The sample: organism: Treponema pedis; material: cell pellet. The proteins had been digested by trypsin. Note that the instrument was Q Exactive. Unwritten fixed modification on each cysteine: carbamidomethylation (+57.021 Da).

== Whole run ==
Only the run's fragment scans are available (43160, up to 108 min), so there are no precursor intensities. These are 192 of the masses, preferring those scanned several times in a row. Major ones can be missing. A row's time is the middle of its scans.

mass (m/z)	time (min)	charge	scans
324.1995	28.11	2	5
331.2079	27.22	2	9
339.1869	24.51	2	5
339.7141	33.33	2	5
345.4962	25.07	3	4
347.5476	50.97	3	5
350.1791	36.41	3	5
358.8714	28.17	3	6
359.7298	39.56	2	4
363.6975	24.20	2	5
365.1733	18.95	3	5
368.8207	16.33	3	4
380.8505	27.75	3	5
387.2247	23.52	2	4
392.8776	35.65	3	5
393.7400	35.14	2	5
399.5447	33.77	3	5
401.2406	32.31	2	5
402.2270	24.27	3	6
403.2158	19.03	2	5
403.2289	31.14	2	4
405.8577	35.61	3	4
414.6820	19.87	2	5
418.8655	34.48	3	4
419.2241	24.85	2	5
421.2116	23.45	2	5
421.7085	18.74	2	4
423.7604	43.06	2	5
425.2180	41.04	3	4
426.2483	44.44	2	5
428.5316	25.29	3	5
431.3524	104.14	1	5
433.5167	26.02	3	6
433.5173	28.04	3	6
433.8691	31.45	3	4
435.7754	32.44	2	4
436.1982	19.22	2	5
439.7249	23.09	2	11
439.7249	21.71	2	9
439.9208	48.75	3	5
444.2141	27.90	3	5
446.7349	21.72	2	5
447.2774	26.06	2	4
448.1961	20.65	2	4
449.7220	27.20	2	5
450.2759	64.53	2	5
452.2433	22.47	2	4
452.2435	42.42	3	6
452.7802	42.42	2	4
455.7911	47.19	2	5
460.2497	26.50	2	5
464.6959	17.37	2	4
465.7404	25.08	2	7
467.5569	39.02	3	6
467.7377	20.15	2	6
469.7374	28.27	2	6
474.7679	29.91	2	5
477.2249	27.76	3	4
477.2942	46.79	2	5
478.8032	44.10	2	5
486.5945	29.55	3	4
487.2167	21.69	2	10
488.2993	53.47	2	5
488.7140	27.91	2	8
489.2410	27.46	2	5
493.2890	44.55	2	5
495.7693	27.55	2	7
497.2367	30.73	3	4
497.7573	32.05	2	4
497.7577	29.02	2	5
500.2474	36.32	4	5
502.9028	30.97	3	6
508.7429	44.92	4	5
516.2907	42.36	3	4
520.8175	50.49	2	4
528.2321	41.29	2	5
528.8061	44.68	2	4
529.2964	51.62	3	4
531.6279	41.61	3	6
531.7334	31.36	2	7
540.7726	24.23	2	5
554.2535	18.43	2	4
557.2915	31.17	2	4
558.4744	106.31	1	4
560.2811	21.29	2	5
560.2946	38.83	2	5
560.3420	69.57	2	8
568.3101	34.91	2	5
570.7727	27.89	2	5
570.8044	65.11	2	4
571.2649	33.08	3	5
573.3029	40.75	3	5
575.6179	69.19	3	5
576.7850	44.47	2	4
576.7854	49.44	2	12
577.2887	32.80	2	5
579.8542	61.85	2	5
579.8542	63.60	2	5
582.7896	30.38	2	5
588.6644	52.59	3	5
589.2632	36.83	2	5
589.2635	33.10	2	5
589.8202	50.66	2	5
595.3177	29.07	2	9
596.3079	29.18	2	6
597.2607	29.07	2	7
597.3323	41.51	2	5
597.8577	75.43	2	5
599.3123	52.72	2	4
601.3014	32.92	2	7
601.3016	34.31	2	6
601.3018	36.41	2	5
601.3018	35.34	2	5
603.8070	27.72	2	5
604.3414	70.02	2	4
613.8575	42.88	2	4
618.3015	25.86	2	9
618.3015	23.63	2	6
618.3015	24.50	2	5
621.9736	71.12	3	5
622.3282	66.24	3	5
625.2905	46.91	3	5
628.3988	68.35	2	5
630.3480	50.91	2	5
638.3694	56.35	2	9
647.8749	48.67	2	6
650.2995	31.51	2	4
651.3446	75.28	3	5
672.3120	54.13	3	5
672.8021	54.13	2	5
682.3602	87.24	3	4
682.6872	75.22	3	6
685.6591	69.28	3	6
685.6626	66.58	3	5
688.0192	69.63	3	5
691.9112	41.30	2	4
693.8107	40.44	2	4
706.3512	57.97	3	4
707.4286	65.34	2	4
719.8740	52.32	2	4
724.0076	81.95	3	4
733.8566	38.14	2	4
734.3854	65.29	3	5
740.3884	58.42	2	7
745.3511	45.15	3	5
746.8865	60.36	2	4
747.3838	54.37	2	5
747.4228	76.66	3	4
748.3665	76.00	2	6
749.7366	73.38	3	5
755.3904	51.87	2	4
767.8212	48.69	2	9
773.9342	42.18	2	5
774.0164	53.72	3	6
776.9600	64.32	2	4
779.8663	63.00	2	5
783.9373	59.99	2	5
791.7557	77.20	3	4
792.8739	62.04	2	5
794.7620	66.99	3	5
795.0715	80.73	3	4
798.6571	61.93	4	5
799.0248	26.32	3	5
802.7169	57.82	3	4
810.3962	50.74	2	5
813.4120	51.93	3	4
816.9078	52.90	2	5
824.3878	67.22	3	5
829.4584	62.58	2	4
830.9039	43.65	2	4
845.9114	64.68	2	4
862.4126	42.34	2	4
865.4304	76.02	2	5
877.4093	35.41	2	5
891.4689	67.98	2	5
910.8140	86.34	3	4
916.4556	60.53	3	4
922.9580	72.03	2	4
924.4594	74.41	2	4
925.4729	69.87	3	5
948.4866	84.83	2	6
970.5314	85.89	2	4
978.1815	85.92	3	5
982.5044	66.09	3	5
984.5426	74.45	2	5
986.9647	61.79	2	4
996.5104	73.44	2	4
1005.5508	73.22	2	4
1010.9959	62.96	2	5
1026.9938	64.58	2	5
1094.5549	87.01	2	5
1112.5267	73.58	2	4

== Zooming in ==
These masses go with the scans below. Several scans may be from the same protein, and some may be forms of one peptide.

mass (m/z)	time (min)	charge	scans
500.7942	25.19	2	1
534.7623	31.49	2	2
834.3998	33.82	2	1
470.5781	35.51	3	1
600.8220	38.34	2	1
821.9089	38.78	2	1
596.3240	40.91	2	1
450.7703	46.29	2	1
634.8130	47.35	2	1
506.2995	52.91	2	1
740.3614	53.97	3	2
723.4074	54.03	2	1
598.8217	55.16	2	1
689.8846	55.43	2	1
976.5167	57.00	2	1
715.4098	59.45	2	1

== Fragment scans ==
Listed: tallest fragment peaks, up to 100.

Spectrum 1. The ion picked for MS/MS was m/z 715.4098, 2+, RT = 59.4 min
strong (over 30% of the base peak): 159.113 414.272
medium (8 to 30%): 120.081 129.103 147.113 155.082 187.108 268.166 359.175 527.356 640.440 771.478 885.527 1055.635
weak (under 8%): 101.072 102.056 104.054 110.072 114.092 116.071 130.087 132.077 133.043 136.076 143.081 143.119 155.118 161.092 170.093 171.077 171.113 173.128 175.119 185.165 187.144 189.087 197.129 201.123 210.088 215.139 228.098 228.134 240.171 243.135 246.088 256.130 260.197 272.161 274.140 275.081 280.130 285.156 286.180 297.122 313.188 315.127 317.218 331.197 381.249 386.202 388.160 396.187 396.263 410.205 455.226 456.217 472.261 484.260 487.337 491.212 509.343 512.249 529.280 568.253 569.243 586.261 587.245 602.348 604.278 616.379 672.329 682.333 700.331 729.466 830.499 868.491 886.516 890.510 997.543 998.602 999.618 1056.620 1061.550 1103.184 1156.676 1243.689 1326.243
Best hit: SVSTGLNMLLPGIK
Confidence in the match: 99%
Next best: nothing close
From: Outer membrane efflux protein (TPE_0412, S5ZY33, Treponema pedis)
Fragment matches: {"y4": 414.272, "a2": 159.113, "b2": 187.108, "internal-PG": 155.082, "y5": 527.356, "internal-LPG": 268.166, "y8": 885.527, "internal-LNM": 359.175, "y1": 147.113, "y1-18": 129.103, "y6": 640.440, "y7": 771.478, "y10": 1055.635, "b3-18": 256.130, "y3": 317.218, "internal-ST-18": 171.077, "internal-GL-28": 143.119, "y1-17": 130.087, "y2": 260.197, "internal-GLN": 285.156, "internal-ST": 189.087, "internal-ST-28": 161.092, "internal-LN": 228.134, "internal-LLPG": 381.249, "internal-LNML": 472.261, "internal-TGLN": 386.202, "y9": 998.602, "y4-18": 396.263, "b3": 274.140, "imm(M)": 104.054, "internal-GL": 171.113, "y11": 1156.676, "y8-17": 868.491, "internal-TGL": 272.161}

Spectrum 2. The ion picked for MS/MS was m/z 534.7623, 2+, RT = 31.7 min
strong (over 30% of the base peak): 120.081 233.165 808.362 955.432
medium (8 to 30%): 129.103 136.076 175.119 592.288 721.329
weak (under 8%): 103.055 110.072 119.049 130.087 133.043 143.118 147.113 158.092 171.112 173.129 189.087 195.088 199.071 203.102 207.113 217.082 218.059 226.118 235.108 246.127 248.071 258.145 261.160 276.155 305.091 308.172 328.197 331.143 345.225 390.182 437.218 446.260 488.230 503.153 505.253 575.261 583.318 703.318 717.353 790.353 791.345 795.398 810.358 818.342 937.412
Best hit: IFSESCGIR
Confidence in the match: 99%
Next best: nothing close
From: Outer membrane efflux protein (TPE_0412, S5ZY33, Treponema pedis)
Fragment matches: {"y7": 808.362, "imm(F)": 120.081, "y8": 955.432, "a2": 233.165, "y5": 592.288, "y1": 175.119, "y6": 721.329, "b2": 261.160, "y7-18": 790.353, "y4": 505.253, "y3": 345.225, "y3-17": 328.197, "y1-17": 158.092, "internal-SCG": 305.091, "internal-FS-28": 207.113, "internal-SE-28": 189.087, "internal-SE": 217.082, "imm(C(cam))": 133.043, "y4-17": 488.230, "internal-GI": 171.112, "internal-FS": 235.108, "internal-GI-28": 143.118, "y6-18": 703.318, "internal-SC": 248.071, "y5-17": 575.261, "internal-SE-18": 199.071, "internal-CGI": 331.143, "internal-CG": 218.059}

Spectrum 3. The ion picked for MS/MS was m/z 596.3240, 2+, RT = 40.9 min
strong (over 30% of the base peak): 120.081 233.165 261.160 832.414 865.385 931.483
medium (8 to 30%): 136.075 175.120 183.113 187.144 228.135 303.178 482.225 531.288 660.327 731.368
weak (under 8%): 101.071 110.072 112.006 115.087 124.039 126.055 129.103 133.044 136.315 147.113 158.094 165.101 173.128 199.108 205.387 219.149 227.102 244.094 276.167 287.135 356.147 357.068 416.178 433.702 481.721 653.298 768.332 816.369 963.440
Best hit: LFVTAENIER
Confidence in the match: 99%
Next best: nothing close
From: DUF4954 domain-containing protein (TPE_1461, S6A3Y7, Treponema pedis)
Fragment matches: {"imm(F)": 120.081, "y7": 832.414, "a2": 233.165, "y8": 931.483, "b2": 261.160, "y6": 731.368, "y1": 175.120, "y5": 660.327, "y4": 531.288, "internal-NI": 228.135, "internal-EN": 244.094, "internal-TAEN": 416.178, "y2-17": 287.135, "y1-17": 158.094}

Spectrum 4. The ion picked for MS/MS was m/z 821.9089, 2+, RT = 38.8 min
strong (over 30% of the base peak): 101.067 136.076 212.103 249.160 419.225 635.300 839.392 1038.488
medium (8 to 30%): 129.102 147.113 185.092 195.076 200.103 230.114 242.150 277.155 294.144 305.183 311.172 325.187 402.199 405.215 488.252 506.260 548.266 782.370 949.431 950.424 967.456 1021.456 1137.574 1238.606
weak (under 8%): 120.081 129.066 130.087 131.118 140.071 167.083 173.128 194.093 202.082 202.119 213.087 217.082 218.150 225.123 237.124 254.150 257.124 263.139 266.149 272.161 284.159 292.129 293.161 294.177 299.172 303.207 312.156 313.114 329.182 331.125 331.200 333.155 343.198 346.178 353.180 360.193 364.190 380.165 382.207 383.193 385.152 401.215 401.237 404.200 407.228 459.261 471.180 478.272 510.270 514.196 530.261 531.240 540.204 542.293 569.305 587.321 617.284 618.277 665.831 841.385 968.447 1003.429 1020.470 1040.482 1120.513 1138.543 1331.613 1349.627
Best hit: YLQTVAQGFSENSAK
Confidence in the match: 99%
Next best: nothing close
From: Outer membrane efflux protein (TPE_0412, S5ZY33, Treponema pedis)
Fragment matches: {"imm(Y)": 136.076, "y10": 1038.488, "a2": 249.160, "y8": 839.392, "internal-QT-18": 212.103, "y4": 419.225, "y6": 635.300, "y9-17": 950.424, "b2": 277.155, "b4-18": 488.252, "y3": 305.183, "internal-QT": 230.114, "y12": 1238.606, "b3": 405.215, "internal-LQT-18": 325.187, "y9": 967.456, "internal-LQ": 242.150, "y7": 782.370, "y10-17": 1021.456, "internal-QTV-18": 311.172, "b4": 506.260, "y1": 147.113, "y1-18": 129.102, "y5": 548.266, "y9-18": 949.431, "internal-AQ": 200.103, "y4-17": 402.199, "y2": 218.150, "imm(F)": 120.081, "internal-QTV": 329.182, "internal-LQT": 343.198, "internal-SEN": 331.125, "internal-QT-28": 202.119, "y13-17": 1349.627, "internal-TVA": 272.161, "internal-SE": 217.082, "internal-NS": 202.082, "internal-AQG": 257.124, "y10-18": 1020.470, "y5-17": 531.240, "y1-17": 130.087, "internal-QGF": 333.155, "y6-17": 618.277, "internal-VAQ": 299.172, "internal-SEN-18": 313.114, "y6-18": 617.284, "y5-18": 530.261, "b5-18": 587.321, "internal-TVA-18": 254.150, "y4-18": 401.215, "internal-GFS": 292.129}

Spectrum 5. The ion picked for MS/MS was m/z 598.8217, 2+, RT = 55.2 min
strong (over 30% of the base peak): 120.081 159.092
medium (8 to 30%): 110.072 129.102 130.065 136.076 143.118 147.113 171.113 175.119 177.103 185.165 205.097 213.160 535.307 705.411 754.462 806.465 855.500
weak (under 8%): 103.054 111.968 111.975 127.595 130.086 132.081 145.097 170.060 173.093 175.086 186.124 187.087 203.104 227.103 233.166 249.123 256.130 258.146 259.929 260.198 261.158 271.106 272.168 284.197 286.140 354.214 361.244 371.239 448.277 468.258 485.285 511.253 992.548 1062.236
Best hit: GFWTGLSSTLK
Confidence in the match: 99%
Next best: nothing close
From: DUF4954 domain-containing protein (TPE_1461, S6A3Y7, Treponema pedis)
Fragment matches: {"imm(W)": 159.092, "imm(F)": 120.081, "a2": 177.103, "y8": 806.465, "y7": 705.411, "y1-18": 129.102, "y1": 147.113, "internal-GL": 171.113, "internal-GL-28": 143.118, "y5": 535.307, "b2": 205.097, "y2": 260.198, "y1-17": 130.086, "y9": 992.548, "y3": 361.244, "b2-18": 187.087, "internal-GLS": 258.146, "y4": 448.277}
Probable co-eluting peptide: IVAVSSVVNATGVINPVR (3+), giving y1 175.119, b2 213.160, b3 284.197, y3 371.239, y4 485.285, y7 754.462

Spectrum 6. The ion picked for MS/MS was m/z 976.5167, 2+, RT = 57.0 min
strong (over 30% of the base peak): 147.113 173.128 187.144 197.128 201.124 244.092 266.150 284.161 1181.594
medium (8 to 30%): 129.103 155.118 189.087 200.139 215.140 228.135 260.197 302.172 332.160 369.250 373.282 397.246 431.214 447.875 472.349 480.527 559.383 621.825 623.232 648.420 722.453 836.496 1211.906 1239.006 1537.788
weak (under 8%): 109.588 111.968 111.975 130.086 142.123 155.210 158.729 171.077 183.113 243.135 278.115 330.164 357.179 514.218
Best hit: ITSIENLSEENYSVILK
Confidence in the match: 99%
Next best: nothing close
From: Outer membrane efflux protein (TPE_0412, S5ZY33, Treponema pedis)
Fragment matches: {"b3-18": 284.161, "y10": 1181.594, "b2-18": 197.128, "internal-SI-28": 173.128, "y1": 147.113, "internal-EN": 244.092, "a2": 187.144, "internal-SI": 201.124, "b2": 215.140, "y2": 260.197, "y3": 373.282, "y1-18": 129.103, "y5": 559.383, "y13": 1537.788, "y7": 836.496, "b4-18": 397.246, "b3": 302.172, "internal-TSIE": 431.214, "y4": 472.349, "internal-NL-28": 200.139, "y6": 722.453, "internal-TS": 189.087, "internal-NL": 228.135, "internal-SIE": 330.164, "internal-IE": 243.135, "internal-NY": 278.115, "y1-17": 130.086, "internal-TS-18": 171.077, "internal-SI-18": 183.113, "internal-IEN": 357.179}

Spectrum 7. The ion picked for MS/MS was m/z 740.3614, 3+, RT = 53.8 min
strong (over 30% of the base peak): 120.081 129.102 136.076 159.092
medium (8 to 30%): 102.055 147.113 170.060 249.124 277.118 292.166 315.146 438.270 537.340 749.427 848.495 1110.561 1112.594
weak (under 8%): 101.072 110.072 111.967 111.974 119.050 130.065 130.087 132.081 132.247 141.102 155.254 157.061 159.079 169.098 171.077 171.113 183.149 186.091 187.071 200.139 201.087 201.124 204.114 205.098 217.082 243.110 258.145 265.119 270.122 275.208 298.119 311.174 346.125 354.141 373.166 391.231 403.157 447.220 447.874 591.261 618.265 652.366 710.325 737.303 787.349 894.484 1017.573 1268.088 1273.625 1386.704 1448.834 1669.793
Best hit: FEWQQNLYSEELDVYKK
Confidence in the match: 99%
Next best: nothing close
From: Outer membrane efflux protein (TPE_0412, S5ZY33, Treponema pedis)
Fragment matches: {"imm(F)": 120.081, "imm(Y)": 136.076, "imm(W)": 159.092, "y1-18": 129.102, "a2": 249.124, "y9": 1110.561, "b2": 277.118, "y3": 438.270, "internal-YK": 292.166, "imm(E)": 102.055, "internal-WQ": 315.146, "y1": 147.113, "y4": 537.340, "y2": 275.208, "y10": 1273.625, "y1-17": 130.087, "internal-QN": 243.110, "internal-SE": 217.082, "imm(Q)": 101.072, "b4": 591.261, "y7": 894.484, "y11": 1386.704, "y5": 652.366, "internal-SEE": 346.125, "internal-VYK": 391.231}

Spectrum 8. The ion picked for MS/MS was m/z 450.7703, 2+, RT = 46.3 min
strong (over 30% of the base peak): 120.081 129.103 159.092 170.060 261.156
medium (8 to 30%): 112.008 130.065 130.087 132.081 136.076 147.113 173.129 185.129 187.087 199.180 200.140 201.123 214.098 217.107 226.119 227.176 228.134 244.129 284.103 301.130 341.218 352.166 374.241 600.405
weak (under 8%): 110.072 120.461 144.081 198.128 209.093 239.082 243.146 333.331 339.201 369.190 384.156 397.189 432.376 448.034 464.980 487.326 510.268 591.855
Best hit: WNILLNK
Confidence in the match: 99%
Next best: nothing close
From: DUF4954 domain-containing protein (TPE_1461, S6A3Y7, Treponema pedis)
Fragment matches: {"imm(W)": 159.092, "y1-18": 129.103, "y2": 261.156, "y1": 147.113, "b2-17": 284.103, "y1-17": 130.087, "b2": 301.130, "y3": 374.241, "y2-17": 244.129, "internal-NIL": 341.218, "y5": 600.405, "y4": 487.326, "b4-17": 510.268, "b3-17": 397.189, "y2-18": 243.146}

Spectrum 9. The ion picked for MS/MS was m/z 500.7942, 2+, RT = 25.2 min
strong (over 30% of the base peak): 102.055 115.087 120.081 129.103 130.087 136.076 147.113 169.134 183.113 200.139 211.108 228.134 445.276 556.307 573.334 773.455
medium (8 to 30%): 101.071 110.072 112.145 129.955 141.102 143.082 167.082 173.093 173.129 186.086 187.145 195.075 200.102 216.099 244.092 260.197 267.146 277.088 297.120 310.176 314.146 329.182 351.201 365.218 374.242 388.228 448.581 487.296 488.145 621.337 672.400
Best hit: LNTVQANIK
Confidence in the match: 99%
Next best: nothing close
From: Outer membrane efflux protein (TPE_0412, S5ZY33, Treponema pedis)
Fragment matches: {"y1-18": 129.103, "y1": 147.113, "b2": 228.134, "y1-17": 130.087, "y5": 573.334, "b2-17": 211.108, "y4": 445.276, "y7": 773.455, "b5": 556.307, "a2": 200.139, "y6": 672.400, "b3": 329.182, "internal-QA": 200.102, "internal-QAN": 314.146, "internal-NT": 216.099, "imm(Q)": 101.071, "y2": 260.197, "y3": 374.242, "internal-AN": 186.086}

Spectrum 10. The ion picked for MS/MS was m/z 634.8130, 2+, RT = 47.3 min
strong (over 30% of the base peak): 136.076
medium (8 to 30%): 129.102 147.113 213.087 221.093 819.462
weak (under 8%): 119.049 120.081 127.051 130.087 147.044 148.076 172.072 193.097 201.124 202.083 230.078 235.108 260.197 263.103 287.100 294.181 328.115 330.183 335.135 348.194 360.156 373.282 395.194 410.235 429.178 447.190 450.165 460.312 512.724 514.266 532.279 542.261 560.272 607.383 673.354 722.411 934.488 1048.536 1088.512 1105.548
Best hit: YGNDPDFSLIK
Confidence in the match: 99%
Next best: nothing close
From: Outer membrane efflux protein (TPE_0412, S5ZY33, Treponema pedis)
Fragment matches: {"imm(Y)": 136.076, "y7": 819.462, "b2": 221.093, "y1": 147.113, "internal-DP": 213.087, "y1-18": 129.102, "y5": 607.383, "a2": 193.097, "imm(F)": 120.081, "internal-PDFSL": 560.272, "y2": 260.197, "internal-PDF": 360.156, "y1-17": 130.087, "internal-PDFS": 447.190, "b3": 335.135, "b4": 450.165, "y10": 1105.548, "y4": 460.312, "internal-ND": 230.078, "internal-GN": 172.072, "y3": 373.282, "internal-FSL-18": 330.183, "y6": 722.411, "internal-GND": 287.100, "internal-FS": 235.108, "internal-PDFSLI": 673.354, "internal-DPD": 328.115, "internal-ND-28": 202.083, "y7(2+)": 410.235, "y8": 934.488, "internal-DF": 263.103, "internal-SL": 201.124, "internal-FSL": 348.194, "y9": 1048.536}

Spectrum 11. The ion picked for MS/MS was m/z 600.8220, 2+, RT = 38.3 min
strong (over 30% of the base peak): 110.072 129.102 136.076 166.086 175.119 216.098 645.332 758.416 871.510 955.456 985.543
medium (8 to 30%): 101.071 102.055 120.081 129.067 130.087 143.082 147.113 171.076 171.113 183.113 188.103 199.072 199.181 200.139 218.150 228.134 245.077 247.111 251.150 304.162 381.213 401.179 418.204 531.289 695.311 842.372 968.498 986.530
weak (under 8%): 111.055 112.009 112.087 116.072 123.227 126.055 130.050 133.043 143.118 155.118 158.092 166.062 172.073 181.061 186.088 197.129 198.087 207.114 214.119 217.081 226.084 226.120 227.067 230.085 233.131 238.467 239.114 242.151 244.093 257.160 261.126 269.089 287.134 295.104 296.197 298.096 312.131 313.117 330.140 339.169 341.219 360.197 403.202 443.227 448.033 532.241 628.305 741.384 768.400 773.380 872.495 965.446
Best hit: NTNLLNLNER
Confidence in the match: 99%
Next best: nothing close
From: Outer membrane efflux protein (TPE_0412, S5ZY33, Treponema pedis)
Fragment matches: {"y6": 758.416, "b2": 216.098, "y5": 645.332, "y8": 985.543, "y1": 175.119, "a2": 188.103, "y2": 304.162, "y4": 531.289, "internal-NL": 228.134, "internal-NL-28": 200.139, "y3": 418.204, "b2-17": 199.072, "y3-17": 401.179, "imm(E)": 102.055, "y5-17": 628.305, "b2-18": 198.087, "b3-18": 312.131, "b3": 330.140, "y6-17": 741.384, "y1-17": 158.092, "b4": 443.227, "internal-NE-18": 226.084, "imm(R-17)": 112.087, "internal-NLL": 341.219, "b3-17": 313.117, "internal-NE": 244.093, "y2-17": 287.134}

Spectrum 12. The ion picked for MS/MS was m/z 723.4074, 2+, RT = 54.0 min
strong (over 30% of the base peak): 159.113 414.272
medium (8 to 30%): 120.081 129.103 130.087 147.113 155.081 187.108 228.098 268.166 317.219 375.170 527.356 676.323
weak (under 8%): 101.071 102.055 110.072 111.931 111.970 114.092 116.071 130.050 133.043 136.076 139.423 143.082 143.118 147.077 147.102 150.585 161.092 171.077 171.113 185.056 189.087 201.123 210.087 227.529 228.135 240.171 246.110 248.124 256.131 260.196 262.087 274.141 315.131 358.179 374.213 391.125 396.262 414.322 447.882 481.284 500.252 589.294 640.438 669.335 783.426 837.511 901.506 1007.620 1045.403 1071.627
Against scan 1, this peptide measures about 16.00 Da heavier. Recurring here: that scan's b2, b3, y1, y2, y3, y4, y5 and y6. Shifted by that mass: that scan's y10 to 1071.627.
Best hit: SVSTGLNM(ox)LLPGIK
Confidence in the match: 99%
Next best: nothing close
From: Outer membrane efflux protein (TPE_0412, S5ZY33, Treponema pedis)
Fragment matches: {"y4": 414.272, "a2": 159.113, "b2": 187.108, "y1-18": 129.103, "y1": 147.113, "internal-PG": 155.081, "internal-LPG": 268.166, "y5": 527.356, "internal-STG-18": 228.098, "internal-LNM(ox)": 375.170, "y1-17": 130.087, "y3": 317.219, "internal-ST-18": 171.077, "y10-64": 1007.620, "internal-NM(ox)": 262.087, "y6": 640.438, "y10": 1071.627, "internal-LN": 228.135, "y2": 260.196, "internal-GL-28": 143.118, "y4-18": 396.262, "b3-18": 256.131, "b3": 274.141, "internal-ST": 189.087, "internal-M(ox)LL": 374.213, "internal-GL": 171.113, "internal-ST-28": 161.092, "internal-STG": 246.110}

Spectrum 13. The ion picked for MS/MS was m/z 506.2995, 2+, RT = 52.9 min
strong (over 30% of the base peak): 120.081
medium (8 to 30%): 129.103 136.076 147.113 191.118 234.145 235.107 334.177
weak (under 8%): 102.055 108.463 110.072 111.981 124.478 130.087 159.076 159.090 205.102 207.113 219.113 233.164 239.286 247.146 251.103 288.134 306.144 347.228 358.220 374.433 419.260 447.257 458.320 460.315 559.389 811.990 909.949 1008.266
Best hit: FASFVLLSK
Confidence in the match: 95%
Next best: nothing close
From: DUF4954 domain-containing protein (TPE_1461, S6A3Y7, Treponema pedis)
Fragment matches: {"imm(F)": 120.081, "a2": 191.118, "internal-SFV": 334.177, "y1-18": 129.103, "y2": 234.145, "y1": 147.113, "internal-SF": 235.107, "b2": 219.113, "y3": 347.228, "internal-SF-28": 207.113, "y1-17": 130.087, "b3-18": 288.134, "y4": 460.315, "internal-FV": 247.146, "y5": 559.389, "b3": 306.144, "internal-AS": 159.076}

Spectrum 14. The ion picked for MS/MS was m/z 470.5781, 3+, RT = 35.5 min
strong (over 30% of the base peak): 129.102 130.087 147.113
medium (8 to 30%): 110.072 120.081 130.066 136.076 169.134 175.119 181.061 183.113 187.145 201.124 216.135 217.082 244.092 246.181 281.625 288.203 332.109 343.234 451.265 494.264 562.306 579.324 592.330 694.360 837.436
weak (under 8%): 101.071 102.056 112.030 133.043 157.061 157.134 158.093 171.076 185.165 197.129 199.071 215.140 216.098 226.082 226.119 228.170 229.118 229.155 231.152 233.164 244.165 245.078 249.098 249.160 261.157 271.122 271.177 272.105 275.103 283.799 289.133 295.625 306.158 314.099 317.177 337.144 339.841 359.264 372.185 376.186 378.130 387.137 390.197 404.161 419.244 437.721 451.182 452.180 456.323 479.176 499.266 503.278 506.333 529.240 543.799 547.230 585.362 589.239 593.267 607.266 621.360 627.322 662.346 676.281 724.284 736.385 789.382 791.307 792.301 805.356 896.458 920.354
Best hit: LDESKTDDFLVK
Confidence in the match: 99%
Next best: nothing close
From: Outer membrane efflux protein (TPE_0412, S5ZY33, Treponema pedis)
Fragment matches: {"y1-18": 129.102, "y1": 147.113, "y1-17": 130.087, "imm(F)": 120.081, "y7": 837.436, "y2": 246.181, "a2": 201.124, "internal-DES": 332.109, "imm(E)": 102.056, "b2": 229.118, "y2-17": 229.155, "y4": 506.333, "internal-TDDF": 479.176, "y6": 736.385, "internal-DDF": 378.130, "y5": 621.360, "y2-18": 228.170, "internal-DFL": 376.186, "internal-DES-18": 314.099, "y3": 359.264}

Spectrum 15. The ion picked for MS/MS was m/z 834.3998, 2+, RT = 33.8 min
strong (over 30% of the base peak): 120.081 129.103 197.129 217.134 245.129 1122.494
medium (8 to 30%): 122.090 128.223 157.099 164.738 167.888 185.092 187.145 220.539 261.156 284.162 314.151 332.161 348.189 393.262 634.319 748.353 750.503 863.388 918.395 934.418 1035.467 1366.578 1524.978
Best hit: LTSPFSTADNGQTSNK
Confidence in the match: 99%
Next best: nothing close
From: Outer membrane efflux protein (TPE_0412, S5ZY33, Treponema pedis)
Fragment matches: {"y11": 1122.494, "internal-PF-28": 217.134, "internal-PF": 245.129, "b2-18": 197.129, "imm(F)": 120.081, "y1-18": 129.103, "y10": 1035.467, "y9": 934.418, "y8": 863.388, "internal-SPF": 332.161, "internal-SPF-18": 314.151, "y7": 748.353, "y6": 634.319, "y3": 348.189, "internal-SP": 185.092, "internal-SP-28": 157.099, "b3-18": 284.162, "a2": 187.145, "y2": 261.156}

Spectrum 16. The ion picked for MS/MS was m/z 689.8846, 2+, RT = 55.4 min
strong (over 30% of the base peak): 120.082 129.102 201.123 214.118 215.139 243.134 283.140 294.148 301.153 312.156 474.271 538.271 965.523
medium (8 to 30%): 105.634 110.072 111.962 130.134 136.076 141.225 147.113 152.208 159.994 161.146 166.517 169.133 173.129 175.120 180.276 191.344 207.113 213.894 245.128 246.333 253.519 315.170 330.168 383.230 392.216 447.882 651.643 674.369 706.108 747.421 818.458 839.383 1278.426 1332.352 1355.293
Best hit: VNSLFAIELSTGK
Confidence in the match: 99%
Next best: nothing close
From: Outer membrane efflux protein (TPE_0412, S5ZY33, Treponema pedis)
Fragment matches: {"imm(F)": 120.082, "y9-18(2+)": 474.271, "b2": 214.118, "b3-18": 283.140, "internal-ELS-18": 312.156, "y1-18": 129.102, "b3": 301.153, "y9": 965.523, "y4": 392.216, "y8": 818.458, "y1": 147.113, "internal-ELS": 330.168, "y7": 747.421}

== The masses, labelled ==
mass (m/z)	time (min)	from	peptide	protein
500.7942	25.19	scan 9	LNTVQANIK	Outer membrane efflux protein (S5ZY33)
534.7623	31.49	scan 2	IFSESCGIR	Outer membrane efflux protein (S5ZY33)
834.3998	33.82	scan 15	LTSPFSTADNGQTSNK	Outer membrane efflux protein (S5ZY33)
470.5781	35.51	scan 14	LDESKTDDFLVK	Outer membrane efflux protein (S5ZY33)
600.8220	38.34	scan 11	NTNLLNLNER	Outer membrane efflux protein (S5ZY33)
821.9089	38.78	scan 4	YLQTVAQGFSENSAK	Outer membrane efflux protein (S5ZY33)
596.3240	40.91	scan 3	LFVTAENIER	DUF4954 domain-containing protein (S6A3Y7)
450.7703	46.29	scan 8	WNILLNK	DUF4954 domain-containing protein (S6A3Y7)
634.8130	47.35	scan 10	YGNDPDFSLIK	Outer membrane efflux protein (S5ZY33)
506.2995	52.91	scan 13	FASFVLLSK	DUF4954 domain-containing protein (S6A3Y7)
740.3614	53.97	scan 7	FEWQQNLYSEELDVYKK	Outer membrane efflux protein (S5ZY33)
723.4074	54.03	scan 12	SVSTGLNM(ox)LLPGIK	Outer membrane efflux protein (S5ZY33)
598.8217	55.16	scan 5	GFWTGLSSTLK	DUF4954 domain-containing protein (S6A3Y7)
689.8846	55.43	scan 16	VNSLFAIELSTGK	Outer membrane efflux protein (S5ZY33)
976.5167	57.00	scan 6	ITSIENLSEENYSVILK	Outer membrane efflux protein (S5ZY33)
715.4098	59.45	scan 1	SVSTGLNMLLPGIK	Outer membrane efflux protein (S5ZY33)

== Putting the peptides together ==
- Scans 1, 2, 4, 6, 7, 9, 10, 11, 12, 14, 15 and 16: 11 peptides of Outer membrane efflux protein (TPE_0412, S5ZY33, Treponema pedis). These scans cover residues 35-45, 60-72, 106-121, 187-210, 238-258, 268-284, 327-340, 383-392 and 416-432 of its 488 residues.
- Scans 3, 5, 8 and 13: 4 peptides of DUF4954 domain-containing protein (TPE_1461, S6A3Y7, Treponema pedis). These scans cover residues 381-391, 396-404, 516-525 and 652-658 of its 725 residues.